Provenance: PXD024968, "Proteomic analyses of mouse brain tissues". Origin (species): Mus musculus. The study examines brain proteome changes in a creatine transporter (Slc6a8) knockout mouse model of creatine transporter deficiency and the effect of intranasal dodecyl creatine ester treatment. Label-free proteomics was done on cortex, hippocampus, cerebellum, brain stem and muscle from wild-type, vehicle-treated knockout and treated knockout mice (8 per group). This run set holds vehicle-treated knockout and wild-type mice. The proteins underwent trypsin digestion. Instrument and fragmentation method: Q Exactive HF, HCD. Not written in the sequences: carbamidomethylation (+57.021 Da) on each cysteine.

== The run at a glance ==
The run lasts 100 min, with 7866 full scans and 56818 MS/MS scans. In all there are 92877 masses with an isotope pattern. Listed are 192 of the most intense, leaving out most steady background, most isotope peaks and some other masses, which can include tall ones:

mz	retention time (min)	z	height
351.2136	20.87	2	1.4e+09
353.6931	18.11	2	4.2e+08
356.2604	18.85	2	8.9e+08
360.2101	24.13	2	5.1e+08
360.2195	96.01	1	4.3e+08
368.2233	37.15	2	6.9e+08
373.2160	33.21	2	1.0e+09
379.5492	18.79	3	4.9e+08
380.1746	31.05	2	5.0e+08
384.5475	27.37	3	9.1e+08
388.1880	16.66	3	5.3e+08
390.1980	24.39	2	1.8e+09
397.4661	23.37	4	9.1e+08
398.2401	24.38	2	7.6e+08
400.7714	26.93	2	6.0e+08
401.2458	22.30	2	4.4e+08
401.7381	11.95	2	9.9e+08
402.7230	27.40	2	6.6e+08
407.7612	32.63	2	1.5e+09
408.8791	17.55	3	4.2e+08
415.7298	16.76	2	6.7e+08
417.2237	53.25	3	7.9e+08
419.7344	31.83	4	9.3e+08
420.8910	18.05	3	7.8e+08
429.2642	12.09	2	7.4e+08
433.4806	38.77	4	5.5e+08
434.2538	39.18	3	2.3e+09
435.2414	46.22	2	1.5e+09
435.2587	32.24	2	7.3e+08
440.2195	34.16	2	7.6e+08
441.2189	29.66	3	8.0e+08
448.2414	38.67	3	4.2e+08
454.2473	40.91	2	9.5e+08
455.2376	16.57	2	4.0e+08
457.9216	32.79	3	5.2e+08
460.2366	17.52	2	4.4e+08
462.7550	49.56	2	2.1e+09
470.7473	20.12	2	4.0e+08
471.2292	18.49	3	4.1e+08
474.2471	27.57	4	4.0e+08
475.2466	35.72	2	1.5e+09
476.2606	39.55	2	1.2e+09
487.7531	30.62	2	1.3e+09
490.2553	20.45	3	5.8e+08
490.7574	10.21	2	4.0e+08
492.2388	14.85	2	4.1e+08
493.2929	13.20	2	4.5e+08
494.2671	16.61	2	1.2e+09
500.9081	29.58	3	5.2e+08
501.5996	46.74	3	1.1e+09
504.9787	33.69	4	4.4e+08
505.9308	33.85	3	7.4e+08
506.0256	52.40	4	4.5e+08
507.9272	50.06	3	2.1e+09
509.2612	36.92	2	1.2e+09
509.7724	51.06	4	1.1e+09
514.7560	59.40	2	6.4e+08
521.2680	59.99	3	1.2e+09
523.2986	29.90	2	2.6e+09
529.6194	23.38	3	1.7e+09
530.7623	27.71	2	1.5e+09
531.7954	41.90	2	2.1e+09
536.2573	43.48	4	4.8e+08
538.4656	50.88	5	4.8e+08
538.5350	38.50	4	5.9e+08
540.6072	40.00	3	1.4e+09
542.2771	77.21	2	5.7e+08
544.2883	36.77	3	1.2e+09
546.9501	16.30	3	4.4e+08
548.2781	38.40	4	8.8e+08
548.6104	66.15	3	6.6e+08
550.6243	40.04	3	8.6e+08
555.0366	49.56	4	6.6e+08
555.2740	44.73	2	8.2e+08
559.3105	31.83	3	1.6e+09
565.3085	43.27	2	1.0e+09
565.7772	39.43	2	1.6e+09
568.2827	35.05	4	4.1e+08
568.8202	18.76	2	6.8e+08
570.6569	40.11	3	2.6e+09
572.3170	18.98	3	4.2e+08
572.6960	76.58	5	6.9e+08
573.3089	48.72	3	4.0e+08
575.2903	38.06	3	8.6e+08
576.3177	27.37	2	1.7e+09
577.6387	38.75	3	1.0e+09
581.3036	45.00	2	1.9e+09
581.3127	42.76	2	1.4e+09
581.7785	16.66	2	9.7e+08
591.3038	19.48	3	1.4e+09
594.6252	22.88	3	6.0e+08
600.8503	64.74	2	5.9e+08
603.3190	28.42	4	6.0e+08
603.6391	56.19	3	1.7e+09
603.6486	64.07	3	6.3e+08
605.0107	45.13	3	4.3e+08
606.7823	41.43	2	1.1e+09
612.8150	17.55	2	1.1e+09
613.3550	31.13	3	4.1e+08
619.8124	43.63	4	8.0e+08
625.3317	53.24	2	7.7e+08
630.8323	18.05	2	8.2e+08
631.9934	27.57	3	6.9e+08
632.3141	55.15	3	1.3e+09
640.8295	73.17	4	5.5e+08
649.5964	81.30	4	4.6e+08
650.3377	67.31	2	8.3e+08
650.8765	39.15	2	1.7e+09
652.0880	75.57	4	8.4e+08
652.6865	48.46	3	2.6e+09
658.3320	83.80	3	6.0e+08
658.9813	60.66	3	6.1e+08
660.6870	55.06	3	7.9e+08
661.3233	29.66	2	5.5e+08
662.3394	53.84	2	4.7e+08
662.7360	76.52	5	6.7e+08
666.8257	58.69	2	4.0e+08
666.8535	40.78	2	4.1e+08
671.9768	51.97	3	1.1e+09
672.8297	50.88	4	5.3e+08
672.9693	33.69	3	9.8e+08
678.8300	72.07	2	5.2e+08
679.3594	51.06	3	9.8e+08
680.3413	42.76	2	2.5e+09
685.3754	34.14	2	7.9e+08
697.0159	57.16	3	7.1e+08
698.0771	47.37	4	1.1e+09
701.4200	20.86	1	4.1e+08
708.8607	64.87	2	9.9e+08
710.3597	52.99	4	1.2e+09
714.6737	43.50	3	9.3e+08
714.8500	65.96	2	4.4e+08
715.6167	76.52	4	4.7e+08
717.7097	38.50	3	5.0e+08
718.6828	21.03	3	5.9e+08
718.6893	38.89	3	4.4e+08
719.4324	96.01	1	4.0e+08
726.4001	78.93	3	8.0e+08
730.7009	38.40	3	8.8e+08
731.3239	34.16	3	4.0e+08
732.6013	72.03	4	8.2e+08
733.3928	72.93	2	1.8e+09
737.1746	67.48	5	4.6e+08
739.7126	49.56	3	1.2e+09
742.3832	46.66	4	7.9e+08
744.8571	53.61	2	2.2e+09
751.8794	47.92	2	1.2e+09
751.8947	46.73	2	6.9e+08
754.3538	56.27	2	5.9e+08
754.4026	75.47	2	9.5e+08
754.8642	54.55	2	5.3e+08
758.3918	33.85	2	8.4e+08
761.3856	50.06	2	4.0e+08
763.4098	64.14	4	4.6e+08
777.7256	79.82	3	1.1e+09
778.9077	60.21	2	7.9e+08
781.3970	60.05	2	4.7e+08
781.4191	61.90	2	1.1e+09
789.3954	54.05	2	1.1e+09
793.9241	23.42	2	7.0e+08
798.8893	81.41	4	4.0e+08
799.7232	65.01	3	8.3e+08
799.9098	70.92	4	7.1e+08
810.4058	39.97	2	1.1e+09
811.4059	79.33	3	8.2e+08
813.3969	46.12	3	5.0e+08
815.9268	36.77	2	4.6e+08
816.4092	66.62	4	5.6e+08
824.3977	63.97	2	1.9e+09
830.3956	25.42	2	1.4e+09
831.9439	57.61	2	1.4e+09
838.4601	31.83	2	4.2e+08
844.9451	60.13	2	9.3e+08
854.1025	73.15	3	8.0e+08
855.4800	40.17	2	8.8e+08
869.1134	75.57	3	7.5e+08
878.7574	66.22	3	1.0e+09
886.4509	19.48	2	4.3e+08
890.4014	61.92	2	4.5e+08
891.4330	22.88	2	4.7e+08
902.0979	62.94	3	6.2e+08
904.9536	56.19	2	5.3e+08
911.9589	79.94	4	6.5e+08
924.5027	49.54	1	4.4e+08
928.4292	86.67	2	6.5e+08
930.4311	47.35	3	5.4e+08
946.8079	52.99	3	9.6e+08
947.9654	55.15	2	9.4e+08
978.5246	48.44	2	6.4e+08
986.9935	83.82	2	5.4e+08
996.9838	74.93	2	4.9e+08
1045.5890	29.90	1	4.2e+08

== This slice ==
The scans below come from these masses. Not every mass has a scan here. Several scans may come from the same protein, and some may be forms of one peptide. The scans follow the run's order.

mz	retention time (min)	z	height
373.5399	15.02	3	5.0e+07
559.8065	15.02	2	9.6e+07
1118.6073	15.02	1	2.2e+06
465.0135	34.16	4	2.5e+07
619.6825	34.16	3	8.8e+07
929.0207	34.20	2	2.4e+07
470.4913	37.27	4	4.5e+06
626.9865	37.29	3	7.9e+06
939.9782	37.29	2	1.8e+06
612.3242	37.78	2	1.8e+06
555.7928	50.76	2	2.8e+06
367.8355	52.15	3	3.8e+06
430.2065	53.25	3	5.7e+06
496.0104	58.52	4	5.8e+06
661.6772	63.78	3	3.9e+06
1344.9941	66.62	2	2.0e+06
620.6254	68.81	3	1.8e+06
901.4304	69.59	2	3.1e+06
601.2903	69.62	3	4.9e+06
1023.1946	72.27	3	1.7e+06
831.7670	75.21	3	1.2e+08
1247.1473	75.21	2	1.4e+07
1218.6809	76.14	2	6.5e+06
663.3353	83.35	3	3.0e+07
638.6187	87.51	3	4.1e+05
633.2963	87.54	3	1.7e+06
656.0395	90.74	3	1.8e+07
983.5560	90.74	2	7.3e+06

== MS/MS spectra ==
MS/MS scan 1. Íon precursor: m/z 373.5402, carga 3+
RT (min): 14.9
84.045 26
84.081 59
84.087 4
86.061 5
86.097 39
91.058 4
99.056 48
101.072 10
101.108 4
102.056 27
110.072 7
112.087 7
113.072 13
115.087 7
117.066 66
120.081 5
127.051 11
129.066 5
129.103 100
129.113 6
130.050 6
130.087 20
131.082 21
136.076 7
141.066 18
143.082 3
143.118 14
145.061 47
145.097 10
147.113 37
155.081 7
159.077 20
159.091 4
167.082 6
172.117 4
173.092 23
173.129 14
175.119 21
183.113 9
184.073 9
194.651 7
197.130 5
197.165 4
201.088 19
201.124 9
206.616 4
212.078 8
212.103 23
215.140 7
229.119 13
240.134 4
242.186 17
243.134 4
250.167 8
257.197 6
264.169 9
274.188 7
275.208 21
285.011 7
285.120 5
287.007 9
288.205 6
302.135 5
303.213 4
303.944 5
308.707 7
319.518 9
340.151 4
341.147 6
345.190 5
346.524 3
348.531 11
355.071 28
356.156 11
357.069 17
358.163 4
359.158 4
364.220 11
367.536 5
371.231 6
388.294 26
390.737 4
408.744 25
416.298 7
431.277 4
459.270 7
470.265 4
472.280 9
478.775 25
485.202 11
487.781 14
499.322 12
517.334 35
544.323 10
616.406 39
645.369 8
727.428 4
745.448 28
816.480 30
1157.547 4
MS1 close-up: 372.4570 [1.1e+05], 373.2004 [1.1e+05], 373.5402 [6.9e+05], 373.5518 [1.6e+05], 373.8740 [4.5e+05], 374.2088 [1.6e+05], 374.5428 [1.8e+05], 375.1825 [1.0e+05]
Fragment ions:
mz,ion
84.045,immonium E-H2O
84.081,immonium K-NH3
86.097,immonium L/I
101.108,immonium K
102.056,immonium E
117.066,a2
127.051,b2-H2O
129.103,y1-H2O
130.087,y1-NH3
145.061,b2
147.113,y1
184.073,b3-H2O
194.651,y3²⁺
250.167,y4-H2O²⁺
257.197,y2-H2O
275.208,y2
285.120,b4-H2O
302.135,int(TAE)
308.707,y5²⁺
340.151,int(EVE-H2O)
356.156,b5-H2O
358.163,int(EVE)
359.158,int(GTAE)
364.220,y6-H2O²⁺
367.536,p-H2O³⁺
371.231,int(ELK)
388.294,y3
408.744,y7²⁺
459.270,y8²⁺
478.775,y9-H2O²⁺
485.202,b6-H2O
487.781,y9²⁺
499.322,y4-H2O
517.334,y4
616.406,y5
727.428,y6-H2O
745.448,y6
816.480,y7
Hits:
1. GSGTAEVELKK, 99%
From: Pyruvate kinase PKM (Pkm, P52480)

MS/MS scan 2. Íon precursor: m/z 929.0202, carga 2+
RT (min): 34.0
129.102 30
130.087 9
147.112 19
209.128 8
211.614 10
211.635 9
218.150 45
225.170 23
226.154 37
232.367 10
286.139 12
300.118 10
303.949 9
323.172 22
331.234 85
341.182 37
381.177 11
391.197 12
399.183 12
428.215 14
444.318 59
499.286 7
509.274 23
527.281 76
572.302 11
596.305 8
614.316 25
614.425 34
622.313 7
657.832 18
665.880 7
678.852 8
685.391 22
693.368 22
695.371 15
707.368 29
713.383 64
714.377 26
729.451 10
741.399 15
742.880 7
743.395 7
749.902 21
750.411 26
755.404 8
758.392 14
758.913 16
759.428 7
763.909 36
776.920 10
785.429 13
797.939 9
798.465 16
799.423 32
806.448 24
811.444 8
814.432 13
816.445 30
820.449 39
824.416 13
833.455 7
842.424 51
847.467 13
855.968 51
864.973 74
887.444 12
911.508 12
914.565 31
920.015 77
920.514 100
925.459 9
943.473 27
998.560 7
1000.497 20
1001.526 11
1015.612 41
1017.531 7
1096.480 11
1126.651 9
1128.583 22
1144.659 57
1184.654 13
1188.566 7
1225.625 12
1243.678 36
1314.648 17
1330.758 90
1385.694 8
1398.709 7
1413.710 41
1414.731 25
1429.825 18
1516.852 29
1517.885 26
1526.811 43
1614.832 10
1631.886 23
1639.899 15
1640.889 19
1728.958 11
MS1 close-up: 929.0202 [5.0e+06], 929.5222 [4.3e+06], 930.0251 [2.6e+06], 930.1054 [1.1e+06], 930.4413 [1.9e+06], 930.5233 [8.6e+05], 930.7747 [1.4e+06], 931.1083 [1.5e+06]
Fragment ions:
mz,ion
129.102,y1-H2O
130.087,y1-NH3
147.112,y1
209.128,b2-NH3
218.150,y2
226.154,b2
286.139,int(DAV)
300.118,int(PDS)
323.172,b3-H2O
331.234,y3
341.182,b3
428.215,b4
444.318,y4
499.286,a5
509.274,b5-H2O
527.281,b5
596.305,b6-H2O
614.316,b6
614.425,y6
622.313,b12²⁺
657.832,b13²⁺
665.880,y13²⁺
685.391,a7
695.371,b7-H2O
707.368,b14²⁺
713.383,b7
729.451,y7
750.411,y15-NH3²⁺
755.404,b15-NH3²⁺
763.909,b15²⁺
811.444,b16-H2O²⁺
814.432,a8
816.445,y16²⁺
820.449,b16²⁺
824.416,b8-H2O
842.424,b8
847.467,b17-NH3²⁺
855.968,b17²⁺
864.973,y17²⁺
914.565,y9
920.015,p-H2O²⁺
920.514,p-NH3²⁺
925.459,b9-H2O
943.473,b9
1000.497,b10
1015.612,y10
1126.651,y11-H2O
1128.583,b11
1144.659,y11
1314.648,b13
1330.758,y13
1413.710,b14
1429.825,y14
1516.852,y15
1526.811,b15
1631.886,y16
1639.899,b16
1640.889,b16 13C
1728.958,y17
Hits:
1. KPDSVSVETGKDAVILAK, 99%
From: Myosin-binding protein C, fast-type (Mybpc2, Q5XKE0)

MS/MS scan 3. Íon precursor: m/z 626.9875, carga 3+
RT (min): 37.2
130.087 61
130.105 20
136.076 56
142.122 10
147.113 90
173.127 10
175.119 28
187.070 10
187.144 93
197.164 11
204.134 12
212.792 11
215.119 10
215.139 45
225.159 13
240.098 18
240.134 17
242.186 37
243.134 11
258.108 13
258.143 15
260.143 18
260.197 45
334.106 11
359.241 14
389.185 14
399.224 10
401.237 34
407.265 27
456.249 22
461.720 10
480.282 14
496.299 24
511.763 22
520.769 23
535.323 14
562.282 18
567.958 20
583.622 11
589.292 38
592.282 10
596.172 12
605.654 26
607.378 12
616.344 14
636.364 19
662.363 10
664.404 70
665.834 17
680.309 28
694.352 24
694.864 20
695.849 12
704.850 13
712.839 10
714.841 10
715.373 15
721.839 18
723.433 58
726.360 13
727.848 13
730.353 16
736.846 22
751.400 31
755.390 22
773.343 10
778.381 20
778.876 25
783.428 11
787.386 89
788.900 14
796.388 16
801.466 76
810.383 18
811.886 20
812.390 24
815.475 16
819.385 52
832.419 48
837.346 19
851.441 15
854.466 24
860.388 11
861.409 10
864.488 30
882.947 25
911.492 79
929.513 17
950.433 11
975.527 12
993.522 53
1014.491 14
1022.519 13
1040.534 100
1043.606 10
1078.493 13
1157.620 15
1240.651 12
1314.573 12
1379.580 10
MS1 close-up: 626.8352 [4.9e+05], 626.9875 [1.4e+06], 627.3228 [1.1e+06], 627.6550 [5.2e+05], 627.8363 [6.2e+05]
Fragment ions:
mz,ion
130.087,y1-NH3
147.113,y1
204.134,y3²⁺
225.159,b2-NH3
240.134,int(GSL-H2O)
242.186,b2
258.143,int(GSL)
260.197,y2
334.106,int(GEM(+15.99))
401.237,y7²⁺
407.265,y3
589.292,y15³⁺
605.654,p-CH4SO³⁺
607.378,y5
664.404,y6
680.309,b12²⁺
694.352,y12-CH4SO²⁺
726.360,y12²⁺
727.848,b13-H2O²⁺
736.846,b13²⁺
787.386,y14-CH4SO²⁺
801.466,y7
810.383,b14²⁺
819.385,y14²⁺
837.346,b7
911.492,y8-H2O
929.513,y8
950.433,b8
1014.491,b9-CH4SO
1078.493,b9
1157.620,y10
Hits:
1. LKGEM(+15.99)M(+15.99)DLQHGSLFLK, 99%
From: L-lactate dehydrogenase A chain (Ldha, P06151)
Further peaks fit a co-eluting peptide: TLEGMGAVHALR, 2+, precursor 627.83. Ions: y1 175.119, b2 215.139, y3 359.241, y4 496.299, y8 854.466, y10 1040.534

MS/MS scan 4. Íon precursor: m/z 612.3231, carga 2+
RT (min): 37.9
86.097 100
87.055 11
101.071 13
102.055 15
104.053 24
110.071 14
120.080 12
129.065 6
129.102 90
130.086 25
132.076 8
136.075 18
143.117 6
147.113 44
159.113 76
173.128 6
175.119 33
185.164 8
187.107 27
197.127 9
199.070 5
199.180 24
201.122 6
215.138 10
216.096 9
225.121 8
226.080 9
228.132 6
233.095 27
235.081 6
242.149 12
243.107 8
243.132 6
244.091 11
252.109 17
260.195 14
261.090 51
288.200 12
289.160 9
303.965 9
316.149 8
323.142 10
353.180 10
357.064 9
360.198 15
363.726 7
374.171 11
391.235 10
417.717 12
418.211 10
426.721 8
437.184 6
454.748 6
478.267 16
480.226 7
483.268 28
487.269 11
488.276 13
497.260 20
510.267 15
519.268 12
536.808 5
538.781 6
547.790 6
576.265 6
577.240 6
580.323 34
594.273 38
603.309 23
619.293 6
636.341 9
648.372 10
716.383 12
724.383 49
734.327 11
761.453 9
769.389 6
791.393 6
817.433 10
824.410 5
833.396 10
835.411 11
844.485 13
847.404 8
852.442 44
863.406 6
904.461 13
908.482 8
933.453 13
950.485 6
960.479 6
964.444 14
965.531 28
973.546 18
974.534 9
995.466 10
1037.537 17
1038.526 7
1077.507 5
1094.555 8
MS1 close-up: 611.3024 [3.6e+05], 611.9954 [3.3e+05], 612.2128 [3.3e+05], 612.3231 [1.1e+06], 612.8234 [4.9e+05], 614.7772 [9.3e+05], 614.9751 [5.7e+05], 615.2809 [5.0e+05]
Fragment ions:
mz,ion
86.097,immonium L/I
102.055,immonium E
104.053,immonium M
129.102,y1-H2O
130.086,y1-NH3
147.113,y1
159.113,a2
187.107,b2
260.195,y2
316.149,b3
374.171,int(EMI)
391.235,y3
454.748,y7²⁺
487.269,y8-CH4SO²⁺
510.267,y8-H2O²⁺
519.268,y8²⁺
576.265,b5
580.323,p-CH4SO²⁺
603.309,p-H2O²⁺
648.372,y5
761.453,y6
833.396,b7
908.482,y7
964.444,b8
1037.537,y8
Hits:
1. SVEM(+15.99)LKEMIK, 99%
From: Pyruvate kinase PKM (Pkm, P52480)

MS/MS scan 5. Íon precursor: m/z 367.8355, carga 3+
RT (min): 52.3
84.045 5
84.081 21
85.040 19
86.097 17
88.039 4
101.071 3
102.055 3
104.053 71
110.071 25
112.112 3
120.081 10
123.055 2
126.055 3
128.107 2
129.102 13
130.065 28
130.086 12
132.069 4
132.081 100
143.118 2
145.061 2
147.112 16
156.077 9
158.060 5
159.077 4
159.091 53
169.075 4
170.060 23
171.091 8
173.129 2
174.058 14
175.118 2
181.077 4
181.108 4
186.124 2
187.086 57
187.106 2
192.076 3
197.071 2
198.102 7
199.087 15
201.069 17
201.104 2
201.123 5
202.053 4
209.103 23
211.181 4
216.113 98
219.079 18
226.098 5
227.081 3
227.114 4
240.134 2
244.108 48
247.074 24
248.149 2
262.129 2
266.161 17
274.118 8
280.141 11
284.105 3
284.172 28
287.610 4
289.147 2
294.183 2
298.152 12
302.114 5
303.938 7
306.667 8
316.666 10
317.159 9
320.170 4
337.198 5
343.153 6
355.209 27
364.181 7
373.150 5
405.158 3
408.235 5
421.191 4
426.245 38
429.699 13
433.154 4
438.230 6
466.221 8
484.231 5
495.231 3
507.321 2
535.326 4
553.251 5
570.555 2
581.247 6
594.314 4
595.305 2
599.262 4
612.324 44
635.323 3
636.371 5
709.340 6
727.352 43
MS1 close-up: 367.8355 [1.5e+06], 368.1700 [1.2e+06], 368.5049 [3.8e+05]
Fragment ions:
mz,ion
84.081,immonium K-NH3
88.039,immonium D
104.053,immonium M
110.071,immonium H
129.102,y1-H2O
130.086,y1-NH3
147.112,y1
159.091,immonium W
181.108,int(AH-CO)
209.103,int(AH)
216.113,a2
219.079,int(MD-CO)
226.098,b2-H2O
244.108,b2
247.074,int(MD)
266.161,y2-H2O
274.118,int(DW-CO)
280.141,int(AAH)
284.172,y2
298.152,y5-NH3²⁺
302.114,int(DW)
306.667,y5²⁺
337.198,y3-H2O
355.209,y3
364.181,y6²⁺
373.150,int(DWA)
408.235,y4-H2O
421.191,y7-NH3²⁺
426.245,y4
429.699,y7²⁺
433.154,int(WMD)
466.221,int(WAAH)
612.324,y5
709.340,y6-H2O
727.352,y6
Hits:
1. GWMDWAAHK, 99%
From: Protein NDRG2 (Ndrg2, Q9QYG0)

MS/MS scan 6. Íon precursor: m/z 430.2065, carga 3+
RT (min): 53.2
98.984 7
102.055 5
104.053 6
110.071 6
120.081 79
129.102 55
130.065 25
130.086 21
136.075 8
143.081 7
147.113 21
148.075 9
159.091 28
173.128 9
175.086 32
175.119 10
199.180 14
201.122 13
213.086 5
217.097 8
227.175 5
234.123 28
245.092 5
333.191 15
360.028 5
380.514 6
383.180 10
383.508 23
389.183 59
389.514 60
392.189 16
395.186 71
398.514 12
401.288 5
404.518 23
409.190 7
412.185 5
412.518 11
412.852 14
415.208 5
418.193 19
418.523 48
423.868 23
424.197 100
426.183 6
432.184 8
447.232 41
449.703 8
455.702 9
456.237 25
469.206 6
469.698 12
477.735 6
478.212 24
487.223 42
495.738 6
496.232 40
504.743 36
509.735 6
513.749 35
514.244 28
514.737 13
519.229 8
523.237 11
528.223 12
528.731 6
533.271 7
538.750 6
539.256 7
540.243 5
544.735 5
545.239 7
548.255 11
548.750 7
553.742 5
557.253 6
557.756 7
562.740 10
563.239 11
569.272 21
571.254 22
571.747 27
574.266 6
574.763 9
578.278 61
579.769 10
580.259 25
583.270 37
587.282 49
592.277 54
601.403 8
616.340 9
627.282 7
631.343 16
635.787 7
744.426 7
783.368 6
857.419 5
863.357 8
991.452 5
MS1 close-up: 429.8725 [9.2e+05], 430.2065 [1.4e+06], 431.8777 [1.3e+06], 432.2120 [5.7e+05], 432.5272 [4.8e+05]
Fragment ions:
mz,ion
104.053,immonium M
110.071,immonium H
129.102,y1-H2O
130.086,y1-NH3
147.113,y1
424.197,p-H2O³⁺
487.223,y8²⁺
514.244,b9²⁺
545.239,b5
563.239,b10-NH3²⁺
571.747,b10²⁺
Hits:
1. AIMDNLMTHDK, 85%
From: Protein DOP1A (Dop1a, Q8BL99)

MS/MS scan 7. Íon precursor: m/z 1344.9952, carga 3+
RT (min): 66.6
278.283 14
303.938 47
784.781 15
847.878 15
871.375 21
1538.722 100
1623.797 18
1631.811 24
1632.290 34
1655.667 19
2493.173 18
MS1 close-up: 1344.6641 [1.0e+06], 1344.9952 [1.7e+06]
Fragment ions: no assignments
Hits:
1. ETVTVLP(+15.99)GASFFSSDESFAMIRGGHVNLTMLGAMQVSK picked at isotope +2, 15%
2. ETVTVLPGASFFSSDESFAMIRGGHVNLTM(+15.99)LGAMQVSK picked at isotope +2, 15%
3. ETVTVLPGASFFSSDESFAMIRGGHVNLTMLGAM(+15.99)QVSK picked at isotope +2, 15%
4. ETVTVLPGASFFSSDESFAM(+15.99)IRGGHVNLTMLGAMQVSK picked at isotope +2, 10%
From: Succinyl-CoA:3-ketoacid coenzyme A transferase 1, mitochondrial (Oxct1, Q9D0K2), if the peptide is right

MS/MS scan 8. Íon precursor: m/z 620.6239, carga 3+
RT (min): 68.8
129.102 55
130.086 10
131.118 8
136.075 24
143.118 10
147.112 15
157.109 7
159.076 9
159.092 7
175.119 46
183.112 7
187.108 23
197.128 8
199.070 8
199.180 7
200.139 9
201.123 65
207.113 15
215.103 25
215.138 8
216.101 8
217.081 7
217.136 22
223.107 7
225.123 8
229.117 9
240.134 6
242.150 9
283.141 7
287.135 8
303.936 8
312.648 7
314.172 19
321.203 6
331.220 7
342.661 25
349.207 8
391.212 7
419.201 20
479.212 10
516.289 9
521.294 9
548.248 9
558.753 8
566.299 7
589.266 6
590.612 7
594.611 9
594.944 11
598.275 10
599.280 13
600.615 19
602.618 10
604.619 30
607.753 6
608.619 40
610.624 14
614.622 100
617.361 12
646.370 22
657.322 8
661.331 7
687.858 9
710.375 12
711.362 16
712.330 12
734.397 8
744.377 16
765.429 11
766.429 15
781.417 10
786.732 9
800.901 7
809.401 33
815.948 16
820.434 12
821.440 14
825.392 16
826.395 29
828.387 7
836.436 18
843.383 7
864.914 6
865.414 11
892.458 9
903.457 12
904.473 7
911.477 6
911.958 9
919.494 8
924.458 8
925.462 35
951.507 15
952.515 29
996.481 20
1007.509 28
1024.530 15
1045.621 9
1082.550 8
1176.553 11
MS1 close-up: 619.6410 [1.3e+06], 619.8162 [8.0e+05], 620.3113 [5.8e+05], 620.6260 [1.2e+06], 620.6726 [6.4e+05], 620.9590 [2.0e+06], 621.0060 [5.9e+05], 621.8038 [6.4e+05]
Fragment ions:
mz,ion
157.109,y1-H2O
175.119,y1
391.212,a3
419.201,b3
479.212,y9²⁺
548.248,b4
607.753,b10²⁺
614.622,p-H2O³⁺
646.370,y6
661.331,b5
712.330,y13-H2O²⁺
843.383,b15²⁺
903.457,b7
Hits:
1. RFDEILEASDGIMVAR + a calcium ion in place of two protons (+37.947 Da) (site open), 25%
From: Pyruvate kinase PKM (Pkm, P52480), if the peptide is right

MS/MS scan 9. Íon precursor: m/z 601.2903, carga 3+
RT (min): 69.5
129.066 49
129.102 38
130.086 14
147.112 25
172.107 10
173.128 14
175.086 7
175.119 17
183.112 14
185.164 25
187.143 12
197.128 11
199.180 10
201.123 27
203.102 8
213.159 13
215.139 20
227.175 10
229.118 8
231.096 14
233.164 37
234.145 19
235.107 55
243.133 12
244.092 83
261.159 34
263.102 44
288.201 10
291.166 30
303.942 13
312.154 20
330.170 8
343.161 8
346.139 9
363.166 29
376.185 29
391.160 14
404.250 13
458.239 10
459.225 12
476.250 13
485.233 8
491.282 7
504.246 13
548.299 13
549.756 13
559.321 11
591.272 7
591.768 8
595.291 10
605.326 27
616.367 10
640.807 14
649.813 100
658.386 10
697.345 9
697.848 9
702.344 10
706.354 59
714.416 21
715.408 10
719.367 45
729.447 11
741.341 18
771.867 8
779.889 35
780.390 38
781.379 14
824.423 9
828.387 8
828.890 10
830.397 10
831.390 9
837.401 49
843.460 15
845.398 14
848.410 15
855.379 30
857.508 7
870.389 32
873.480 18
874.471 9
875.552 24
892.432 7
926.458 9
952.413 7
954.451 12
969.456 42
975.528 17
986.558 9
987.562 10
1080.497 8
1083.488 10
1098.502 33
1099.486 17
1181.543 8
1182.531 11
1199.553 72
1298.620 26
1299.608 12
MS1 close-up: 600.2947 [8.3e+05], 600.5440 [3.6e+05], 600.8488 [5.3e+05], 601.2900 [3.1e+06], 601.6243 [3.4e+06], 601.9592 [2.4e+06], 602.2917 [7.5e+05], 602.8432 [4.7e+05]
Fragment ions:
mz,ion
129.066,b2
129.102,y1-H2O
130.086,y1-NH3
147.112,y1
173.128,int(VT-CO)
183.112,int(VT-H2O)
185.164,int(LV-CO)
201.123,int(VT)
213.159,int(LV)
229.118,int(VE)
233.164,int(FL-CO)
234.145,y2
235.107,int(DF-CO)
244.092,b3
261.159,int(FL)
263.102,int(DF)
291.166,y3
343.161,int(VEN)
363.166,a4
376.185,int(DFL)
391.160,b4
404.250,y4
476.250,a5
491.282,y5
504.246,b5
548.299,y6
549.756,y11²⁺
591.272,y12-H2O²⁺
591.768,y12-NH3²⁺
595.291,p-H2O³⁺
605.326,y7
640.807,y13-H2O²⁺
649.813,y13²⁺
697.345,y14-H2O²⁺
697.848,y14-NH3²⁺
702.344,y8-NH3
706.354,y14²⁺
719.367,y8
779.889,y15²⁺
780.390,y15²⁺ 13C
828.890,y16-NH3²⁺
830.397,y9-H2O
831.390,y9-NH3
837.401,y16²⁺
848.410,y9
855.379,b8
926.458,a9
954.451,b9
1080.497,y11-H2O
1083.488,b10
1098.502,y11
1181.543,y12-H2O
1182.531,y12-NH3
1199.553,y12
1298.620,y13
Hits:
1. GADFLVTEVENGGSLGSK and a sodium ion in place of a proton (+21.982 Da), position not fixed by the fragments, 90%
From: Pyruvate kinase PKM (Pkm, P52480)

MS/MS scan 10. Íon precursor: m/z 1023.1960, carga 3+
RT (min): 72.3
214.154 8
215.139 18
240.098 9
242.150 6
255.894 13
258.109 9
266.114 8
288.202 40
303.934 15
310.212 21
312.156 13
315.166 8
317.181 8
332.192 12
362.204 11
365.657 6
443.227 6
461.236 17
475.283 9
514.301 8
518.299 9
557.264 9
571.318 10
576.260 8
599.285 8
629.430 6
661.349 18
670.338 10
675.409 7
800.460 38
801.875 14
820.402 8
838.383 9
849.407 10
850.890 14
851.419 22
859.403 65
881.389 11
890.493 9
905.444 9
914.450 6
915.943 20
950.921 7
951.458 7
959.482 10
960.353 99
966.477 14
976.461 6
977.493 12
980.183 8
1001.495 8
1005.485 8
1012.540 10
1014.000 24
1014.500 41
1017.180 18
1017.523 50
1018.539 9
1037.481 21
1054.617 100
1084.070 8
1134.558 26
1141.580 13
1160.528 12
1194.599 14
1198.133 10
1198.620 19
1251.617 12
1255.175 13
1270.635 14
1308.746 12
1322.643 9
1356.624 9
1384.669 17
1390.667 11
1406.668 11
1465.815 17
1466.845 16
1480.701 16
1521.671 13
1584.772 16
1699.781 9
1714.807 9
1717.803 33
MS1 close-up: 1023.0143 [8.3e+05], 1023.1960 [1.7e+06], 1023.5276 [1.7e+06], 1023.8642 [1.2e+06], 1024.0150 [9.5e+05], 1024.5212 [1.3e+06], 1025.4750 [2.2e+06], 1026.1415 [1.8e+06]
Fragment ions:
mz,ion
242.150,int(AVA)
288.202,y2
514.301,y4
571.318,y5
800.460,y7
801.875,b14²⁺
960.353,b9
976.461,b18-NH3²⁺
1017.180,p-H2O³⁺
1017.523,p-NH3³⁺
1054.617,y19²⁺
1134.558,b21²⁺
1390.667,b26²⁺
1465.815,y14
1699.781,b15
Hits:
1. EATESFASDPILYRPVAVALDTKGPEIR, carrying a sodium ion in place of a proton (+21.982 Da) at an undetermined site, 40%
From: Pyruvate kinase PKM (Pkm, P52480), if the peptide is right

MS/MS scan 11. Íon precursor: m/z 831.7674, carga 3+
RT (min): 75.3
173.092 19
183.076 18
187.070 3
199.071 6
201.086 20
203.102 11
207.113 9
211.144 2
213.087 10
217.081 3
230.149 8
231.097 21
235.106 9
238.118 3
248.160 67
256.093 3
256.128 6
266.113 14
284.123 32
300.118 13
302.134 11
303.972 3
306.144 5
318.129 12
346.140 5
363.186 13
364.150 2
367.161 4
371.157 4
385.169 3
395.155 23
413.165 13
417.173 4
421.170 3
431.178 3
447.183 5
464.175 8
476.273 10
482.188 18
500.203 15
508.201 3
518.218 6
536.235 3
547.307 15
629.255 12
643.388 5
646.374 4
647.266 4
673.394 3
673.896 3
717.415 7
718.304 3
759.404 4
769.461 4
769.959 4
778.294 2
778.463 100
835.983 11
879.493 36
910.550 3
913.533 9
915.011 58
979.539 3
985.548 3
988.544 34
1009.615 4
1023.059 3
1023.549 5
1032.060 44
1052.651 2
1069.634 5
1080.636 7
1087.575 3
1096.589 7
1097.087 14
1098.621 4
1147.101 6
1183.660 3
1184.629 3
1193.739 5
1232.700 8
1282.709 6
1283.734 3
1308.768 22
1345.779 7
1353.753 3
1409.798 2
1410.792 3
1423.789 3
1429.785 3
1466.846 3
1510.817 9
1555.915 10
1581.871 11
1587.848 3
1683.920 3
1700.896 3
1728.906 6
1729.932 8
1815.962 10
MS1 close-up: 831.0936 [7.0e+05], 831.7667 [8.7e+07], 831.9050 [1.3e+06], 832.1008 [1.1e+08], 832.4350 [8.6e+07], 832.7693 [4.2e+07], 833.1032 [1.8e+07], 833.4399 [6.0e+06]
Fragment ions:
mz,ion
173.092,a2
183.076,b2-H2O
199.071,int(ES-H2O)
201.086,b2
203.102,int(TE-CO)
207.113,int(SF-CO)
211.144,int(PI)
213.087,int(DP)
217.081,int(ES)
230.149,y2-H2O
231.097,int(TE)
235.106,int(SF)
248.160,y2
284.123,b3-H2O
300.118,int(SDP)
302.134,b3
306.144,int(SFA)
318.129,int(TES)
346.140,int(ESF-H2O)
363.186,y3
364.150,int(ESF)
371.157,int(ASDP)
413.165,b4-H2O
421.170,int(FASD)
431.178,b4
476.273,y4
500.203,b5-H2O
547.307,y5
643.388,int(PILYR)
646.374,y6
647.266,b6-H2O
673.394,y12²⁺
673.896,y12²⁺ 13C
717.415,y7
718.304,b7-H2O
769.461,y14-H2O²⁺
769.959,y14-H2O²⁺ 13C
778.463,y14²⁺
835.983,y15²⁺
879.493,y16²⁺
913.533,y9
915.011,y17²⁺
979.539,y18-H2O²⁺
988.544,y18²⁺
1023.059,y19-H2O²⁺
1023.549,y19-NH3²⁺
1032.060,y19²⁺
1069.634,y10
1087.575,y20-H2O²⁺
1096.589,y20²⁺
1097.087,y20²⁺ 13C
1147.101,y21²⁺
1232.700,y11
1345.779,y12
1555.915,y14
Hits:
1. EATESFASDPILYRPVAVALDTK, 99%
From: Pyruvate kinase PKM (Pkm, P52480)

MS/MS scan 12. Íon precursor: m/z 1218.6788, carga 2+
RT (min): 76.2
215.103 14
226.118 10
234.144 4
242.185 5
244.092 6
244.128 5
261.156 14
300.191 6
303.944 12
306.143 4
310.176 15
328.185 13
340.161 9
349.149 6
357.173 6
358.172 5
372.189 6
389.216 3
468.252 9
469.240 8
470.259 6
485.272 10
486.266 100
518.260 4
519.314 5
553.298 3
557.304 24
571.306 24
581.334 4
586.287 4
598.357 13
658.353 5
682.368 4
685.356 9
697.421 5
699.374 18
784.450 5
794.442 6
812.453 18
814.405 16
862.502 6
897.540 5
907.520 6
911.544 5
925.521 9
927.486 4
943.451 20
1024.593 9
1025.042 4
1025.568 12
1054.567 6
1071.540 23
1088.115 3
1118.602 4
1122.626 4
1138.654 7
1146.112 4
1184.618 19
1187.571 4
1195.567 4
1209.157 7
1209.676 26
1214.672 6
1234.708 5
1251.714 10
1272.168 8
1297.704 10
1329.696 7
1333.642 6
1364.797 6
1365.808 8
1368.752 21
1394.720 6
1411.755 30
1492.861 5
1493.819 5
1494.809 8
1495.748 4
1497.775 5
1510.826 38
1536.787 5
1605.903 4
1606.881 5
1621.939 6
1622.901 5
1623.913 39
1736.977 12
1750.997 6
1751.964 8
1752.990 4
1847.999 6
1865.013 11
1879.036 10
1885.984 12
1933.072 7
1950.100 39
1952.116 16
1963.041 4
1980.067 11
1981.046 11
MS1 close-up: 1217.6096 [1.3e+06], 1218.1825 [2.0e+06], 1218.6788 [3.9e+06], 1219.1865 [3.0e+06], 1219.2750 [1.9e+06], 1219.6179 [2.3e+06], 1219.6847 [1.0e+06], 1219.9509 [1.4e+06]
Fragment ions:
mz,ion
215.103,b2
226.118,int(PQ)
242.185,int(LK)
244.092,int(DQ)
244.128,y2-NH3
261.156,y2
300.191,a3
310.176,b3-H2O
328.185,b3
340.161,int(PQN)
357.173,int(DQL)
372.189,y3-NH3
389.216,y3
468.252,y4-H2O
469.240,y4-NH3
470.259,int(DQLI)
485.272,int(LKDQ)
486.266,y4
553.298,b5-H2O
557.304,y5
571.306,b5
685.356,y6
699.374,b6
784.450,a7
794.442,b7-H2O
812.453,b7
814.405,y7
897.540,a8
907.520,b8-H2O
925.521,b8
943.451,y8
1024.593,b9
1071.540,y9
1122.626,b10-NH3
1184.618,y10
1209.676,p-H2O²⁺
1234.708,b11-H2O
1297.704,y11
1365.808,b12
1394.720,y12-H2O
1493.819,y13-H2O
1494.809,y13-NH3
1605.903,b14-NH3
1606.881,y14-H2O
1751.964,b15
1847.999,y16-H2O
1933.072,b17-H2O
1963.041,y17-H2O
1981.046,y17
Hits:
1. (+42.01)-ATLKDQLIVDLLKEEQAPQNK, 90%
From: L-lactate dehydrogenase A chain (Ldha, P06151) (or a close relative)

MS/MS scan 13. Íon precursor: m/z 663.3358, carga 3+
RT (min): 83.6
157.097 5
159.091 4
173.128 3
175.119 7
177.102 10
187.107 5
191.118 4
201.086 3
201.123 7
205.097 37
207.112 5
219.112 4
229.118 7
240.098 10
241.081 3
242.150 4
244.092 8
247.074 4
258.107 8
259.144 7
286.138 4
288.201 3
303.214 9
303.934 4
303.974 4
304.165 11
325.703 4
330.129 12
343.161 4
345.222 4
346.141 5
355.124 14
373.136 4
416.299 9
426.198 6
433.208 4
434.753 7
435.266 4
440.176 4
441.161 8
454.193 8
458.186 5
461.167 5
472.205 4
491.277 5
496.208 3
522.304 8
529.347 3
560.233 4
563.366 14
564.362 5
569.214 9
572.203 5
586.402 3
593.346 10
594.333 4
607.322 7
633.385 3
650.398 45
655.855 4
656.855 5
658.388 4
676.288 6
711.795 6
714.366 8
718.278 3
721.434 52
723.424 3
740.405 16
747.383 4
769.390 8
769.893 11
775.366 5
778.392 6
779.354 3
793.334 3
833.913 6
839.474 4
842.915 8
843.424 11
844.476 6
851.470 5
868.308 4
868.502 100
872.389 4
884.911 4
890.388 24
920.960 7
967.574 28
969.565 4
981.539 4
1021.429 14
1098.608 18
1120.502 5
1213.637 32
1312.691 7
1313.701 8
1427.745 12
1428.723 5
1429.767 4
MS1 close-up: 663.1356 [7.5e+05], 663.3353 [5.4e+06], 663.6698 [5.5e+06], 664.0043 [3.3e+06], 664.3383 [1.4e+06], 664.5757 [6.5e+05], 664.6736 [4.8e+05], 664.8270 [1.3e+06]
Fragment ions:
mz,ion
157.097,int(GV)
177.102,a2
191.118,int(FA-CO)
201.123,int(VE-CO)
205.097,b2
219.112,int(FA)
229.118,int(VE)
240.098,int(EQ-H2O)
244.092,int(QD)
247.074,int(DM)
258.107,int(EQ)
286.138,int(GVE)
303.214,y2
304.165,b3
325.703,y5²⁺
330.129,int(DVD)
343.161,int(QDV)
346.141,int(VDM)
355.124,int(EQD-H2O)
373.136,int(EQD)
416.299,y3
433.208,b4
434.753,y7²⁺
458.186,int(QDVD)
461.167,int(DVDM)
472.205,int(VEQD)
563.366,y4
607.322,y10²⁺
650.398,y5
656.855,y11²⁺
676.288,b6
714.366,y12²⁺
721.434,y6
769.390,y13-H2O²⁺
769.893,y13-NH3²⁺
775.366,b7
778.392,y13²⁺
833.913,y14-H2O²⁺
842.915,y14²⁺
843.424,y14²⁺ 13C
851.470,y7-NH3
868.502,y7
872.389,b8-H2O
890.388,b8
920.960,y16²⁺
967.574,y8
1021.429,b9
1098.608,y9
1120.502,b10
1213.637,y10
1312.691,y11
1313.701,y11 13C
1427.745,y12
Hits:
1. FGVEQDVDMVFASFIRK, 99%
From: Pyruvate kinase PKM (Pkm, P52480)

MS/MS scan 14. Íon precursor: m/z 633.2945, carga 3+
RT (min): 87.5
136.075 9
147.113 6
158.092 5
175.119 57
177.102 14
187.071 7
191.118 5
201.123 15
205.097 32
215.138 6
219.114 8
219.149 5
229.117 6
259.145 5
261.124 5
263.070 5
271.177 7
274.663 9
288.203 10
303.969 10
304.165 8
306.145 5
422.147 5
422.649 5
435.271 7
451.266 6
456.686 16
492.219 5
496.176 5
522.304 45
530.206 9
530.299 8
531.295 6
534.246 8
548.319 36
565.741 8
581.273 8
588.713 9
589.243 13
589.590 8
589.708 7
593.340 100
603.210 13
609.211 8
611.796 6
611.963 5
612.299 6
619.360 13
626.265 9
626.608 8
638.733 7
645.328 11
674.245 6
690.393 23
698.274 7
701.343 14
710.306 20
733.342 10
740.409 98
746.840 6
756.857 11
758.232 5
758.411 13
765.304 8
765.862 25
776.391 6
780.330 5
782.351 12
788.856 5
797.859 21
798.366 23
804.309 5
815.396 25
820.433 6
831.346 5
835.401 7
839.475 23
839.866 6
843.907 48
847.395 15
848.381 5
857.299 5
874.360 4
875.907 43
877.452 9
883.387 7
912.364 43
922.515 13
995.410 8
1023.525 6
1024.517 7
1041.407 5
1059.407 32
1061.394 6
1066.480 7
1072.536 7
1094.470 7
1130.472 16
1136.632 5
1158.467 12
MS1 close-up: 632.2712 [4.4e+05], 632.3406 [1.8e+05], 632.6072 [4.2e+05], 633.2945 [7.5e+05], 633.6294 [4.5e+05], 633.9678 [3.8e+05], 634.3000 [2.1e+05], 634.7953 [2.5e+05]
Relative to scan 13, this peptide measures about 90.12 Da lighter. Recurring here: scan 13's b2 and b3. Shifted by that mass, divided by the ion's charge: that scan's y11²⁺ to 611.796 (y10²⁺ here), y13²⁺ to 733.342 (y12²⁺ here), y14²⁺ to 797.859 (y13²⁺ here), y16²⁺ to 875.907 (y15²⁺ here).
Fragment ions:
mz,ion
158.092,y1-NH3
175.119,y1
177.102,a2
191.118,int(FA-CO)
201.123,int(VE-CO)
205.097,b2
219.114,int(FA)
229.117,int(VE)
271.177,y2-NH3
288.203,y2
304.165,b3
306.145,int(FAS)
435.271,y3
522.304,y4
593.340,y5
611.796,y10²⁺
611.963,p-CH4SO³⁺
612.299,p-CH4SO³⁺ 13C
701.343,y12-CH4SO²⁺
733.342,y12²⁺
740.409,y6
765.862,y13-CH4SO²⁺
788.856,y13-H2O²⁺
797.859,y13²⁺
798.366,y13²⁺ 13C
815.396,y14-CH4SO²⁺
839.475,y7
843.907,y15-CH4SO²⁺
847.395,y14²⁺
875.907,y15²⁺
912.364,b8
922.515,y8-CH4SO
995.410,b9-CH4SO
1059.407,b9
1094.470,b10-CH4SO
1130.472,a10
1158.467,b10
Hits:
1. FGVEQDVDM(+15.99)VFASFIR and a sodium ion in place of a proton (+21.982 Da), position not fixed by the fragments, 90%
From: Pyruvate kinase PKM (Pkm, P52480)

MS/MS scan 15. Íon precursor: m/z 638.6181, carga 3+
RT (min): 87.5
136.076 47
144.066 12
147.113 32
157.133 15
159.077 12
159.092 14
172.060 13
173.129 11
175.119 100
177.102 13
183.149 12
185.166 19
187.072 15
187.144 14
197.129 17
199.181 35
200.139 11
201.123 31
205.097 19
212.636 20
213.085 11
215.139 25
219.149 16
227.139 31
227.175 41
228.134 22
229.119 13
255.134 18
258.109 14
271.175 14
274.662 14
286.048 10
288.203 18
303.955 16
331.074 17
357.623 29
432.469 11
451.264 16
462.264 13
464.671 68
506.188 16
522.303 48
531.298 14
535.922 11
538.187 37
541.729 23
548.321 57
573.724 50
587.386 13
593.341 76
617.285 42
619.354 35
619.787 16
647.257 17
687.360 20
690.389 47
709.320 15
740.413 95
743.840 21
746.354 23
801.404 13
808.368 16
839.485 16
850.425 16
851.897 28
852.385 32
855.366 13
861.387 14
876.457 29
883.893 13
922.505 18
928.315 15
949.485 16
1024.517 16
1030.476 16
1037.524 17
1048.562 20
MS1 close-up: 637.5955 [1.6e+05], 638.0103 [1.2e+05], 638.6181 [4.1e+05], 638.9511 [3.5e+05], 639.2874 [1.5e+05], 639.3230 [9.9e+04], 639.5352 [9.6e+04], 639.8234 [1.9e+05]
Relative to scan 14, this peptide measures about 15.97 Da heavier. The peaks in common include scan 14's b2, y1, y2, y4, y5, y6 and y7. Shifted by that mass, divided by the ion's charge: scan 14's y10²⁺ to 619.787, y15²⁺ to 883.893.
Fragment ions:
mz,ion
175.119,y1
177.102,a2
205.097,b2
271.175,y2-NH3
288.203,y2
522.303,y4
593.341,y5
617.285,p-CH4SO³⁺
619.787,y10²⁺
740.413,y6
839.485,y7
851.897,y15-CH4SO²⁺
883.893,y15²⁺
Hits:
1. FGVEQDVDM(+15.99)VFASFIR with a calcium ion in place of two protons (+37.947 Da); the site is not settled, 90%
From: Pyruvate kinase PKM (Pkm, P52480)

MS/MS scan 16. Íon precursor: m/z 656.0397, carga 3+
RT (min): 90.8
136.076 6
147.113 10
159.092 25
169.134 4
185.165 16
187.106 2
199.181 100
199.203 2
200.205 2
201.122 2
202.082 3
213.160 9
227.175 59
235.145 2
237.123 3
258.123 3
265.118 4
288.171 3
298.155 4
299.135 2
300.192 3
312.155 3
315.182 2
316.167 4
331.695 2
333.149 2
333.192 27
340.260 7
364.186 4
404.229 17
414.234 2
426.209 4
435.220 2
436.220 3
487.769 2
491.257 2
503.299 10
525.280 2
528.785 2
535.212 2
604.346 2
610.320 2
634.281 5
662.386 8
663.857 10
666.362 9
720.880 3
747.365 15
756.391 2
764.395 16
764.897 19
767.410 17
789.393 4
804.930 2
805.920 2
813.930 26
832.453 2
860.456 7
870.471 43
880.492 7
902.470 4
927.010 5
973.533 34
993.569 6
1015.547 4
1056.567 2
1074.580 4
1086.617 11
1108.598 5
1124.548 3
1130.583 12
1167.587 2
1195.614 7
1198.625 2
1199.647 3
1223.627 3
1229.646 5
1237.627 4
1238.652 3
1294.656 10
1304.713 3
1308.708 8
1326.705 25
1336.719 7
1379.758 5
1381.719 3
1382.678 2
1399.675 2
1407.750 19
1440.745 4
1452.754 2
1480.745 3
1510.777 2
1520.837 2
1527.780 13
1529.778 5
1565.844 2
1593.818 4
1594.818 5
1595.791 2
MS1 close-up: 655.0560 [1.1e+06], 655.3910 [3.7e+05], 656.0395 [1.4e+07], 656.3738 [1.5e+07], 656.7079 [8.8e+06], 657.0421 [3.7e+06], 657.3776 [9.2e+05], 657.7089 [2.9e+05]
Fragment ions:
mz,ion
136.076,immonium Y
147.113,y1
159.092,immonium W
185.165,int(IV-CO)
187.106,int(VS)
199.181,a2
202.082,int(SN)
213.160,int(IV)
227.175,b2
237.123,int(TY-CO)
258.123,int(AW)
265.118,int(TY)
299.135,int(SNP)
300.192,int(IVS)
315.182,y2-H2O
316.167,y2-NH3
333.192,y2
340.260,b3
364.186,int(D(+21.98)IL)
404.229,y3
414.234,int(IVSN)
503.299,y4
663.857,y11²⁺
666.362,y5
720.880,y12²⁺
764.395,y13²⁺
764.897,y13²⁺ 13C
767.410,y6
804.930,y14-H2O²⁺
813.930,y14²⁺
870.471,y15²⁺
880.492,y7
927.010,y16²⁺
973.533,b9
993.569,y8
1086.617,b10
1130.583,y9
1229.646,y10
1308.708,y11-H2O
1326.705,y11
1440.745,y12
1527.780,y13
Hits:
1. LLIVSNPVDILTYVAWK with a sodium ion in place of a proton (+21.982 Da) (unlocalised), 90%
From: L-lactate dehydrogenase A chain (Ldha, P06151)

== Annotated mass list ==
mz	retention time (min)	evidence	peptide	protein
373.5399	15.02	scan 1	GSGTAEVELKK	Pkm
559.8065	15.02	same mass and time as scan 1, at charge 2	GSGTAEVELKK	Pkm
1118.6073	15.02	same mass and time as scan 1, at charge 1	GSGTAEVELKK	Pkm
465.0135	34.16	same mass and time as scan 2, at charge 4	KPDSVSVETGKDAVILAK	Mybpc2
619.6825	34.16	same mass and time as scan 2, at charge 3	KPDSVSVETGKDAVILAK	Mybpc2
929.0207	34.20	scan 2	KPDSVSVETGKDAVILAK	Mybpc2
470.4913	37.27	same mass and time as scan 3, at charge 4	LKGEM(+15.99)M(+15.99)DLQHGSLFLK	Ldha
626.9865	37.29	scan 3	LKGEM(+15.99)M(+15.99)DLQHGSLFLK	Ldha
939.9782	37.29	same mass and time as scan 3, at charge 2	LKGEM(+15.99)M(+15.99)DLQHGSLFLK	Ldha
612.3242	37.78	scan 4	SVEM(+15.99)LKEMIK	Pkm
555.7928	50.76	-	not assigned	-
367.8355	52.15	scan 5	GWMDWAAHK	Ndrg2
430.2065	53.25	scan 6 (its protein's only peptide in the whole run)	AIMDNLMTHDK	Dop1a (rests on one peptide)
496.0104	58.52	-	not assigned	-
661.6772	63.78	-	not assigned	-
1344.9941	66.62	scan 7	ETVTVLP(+15.99)GASFFSSDESFAMIRGGHVNLTMLGAMQVSK picked at isotope +2 (only a guess)	Oxct1, if the peptide is right
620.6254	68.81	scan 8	RFDEILEASDGIMVAR + a calcium ion in place of two protons (+37.947 Da) (site open) (only a guess)	Pkm, if the peptide is right
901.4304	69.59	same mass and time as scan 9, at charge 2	GADFLVTEVENGGSLGSK with a sodium ion in place of a proton (+21.982 Da) (unlocalised)	Pkm
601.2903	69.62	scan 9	GADFLVTEVENGGSLGSK, carrying a sodium ion in place of a proton (+21.982 Da) at an undetermined site	Pkm
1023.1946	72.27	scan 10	EATESFASDPILYRPVAVALDTKGPEIR and a sodium ion in place of a proton (+21.982 Da), position not fixed by the fragments (only a guess)	Pkm, if the peptide is right
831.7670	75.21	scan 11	EATESFASDPILYRPVAVALDTK	Pkm
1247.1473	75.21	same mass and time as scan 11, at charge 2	EATESFASDPILYRPVAVALDTK	Pkm
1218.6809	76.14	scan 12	(+42.01)-ATLKDQLIVDLLKEEQAPQNK	Ldha (or a close relative)
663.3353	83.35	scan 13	FGVEQDVDMVFASFIRK	Pkm
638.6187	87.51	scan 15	FGVEQDVDM(+15.99)VFASFIR and a calcium ion in place of two protons (+37.947 Da), position not fixed by the fragments	Pkm
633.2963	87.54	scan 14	FGVEQDVDM(+15.99)VFASFIR and a sodium ion in place of a proton (+21.982 Da), position not fixed by the fragments	Pkm
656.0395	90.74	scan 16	LLIVSNPVDILTYVAWK with a sodium ion in place of a proton (+21.982 Da) (unlocalised)	Ldha
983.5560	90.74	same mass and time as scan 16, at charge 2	LLIVSNPVDILTYVAWK + a sodium ion in place of a proton (+21.982 Da) (site open)	Ldha

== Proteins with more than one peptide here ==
- Scans 1, 4, 9, 11, 13, 14 and 15: 6 peptides of Pyruvate kinase PKM (Pkm, P52480). These scans cover residues 57-66, 93-115, 126-136, 189-206 and 231-247 of its 531 residues. Scans 8 and 10 may belong here too.
- Scans 3, 12 and 16: 3 peptides of L-lactate dehydrogenase A chain (Ldha, P06151). These scans cover residues 2-22, 58-73 and 133-149 of its 332 residues. 1 of the peptides could also come from a close relative.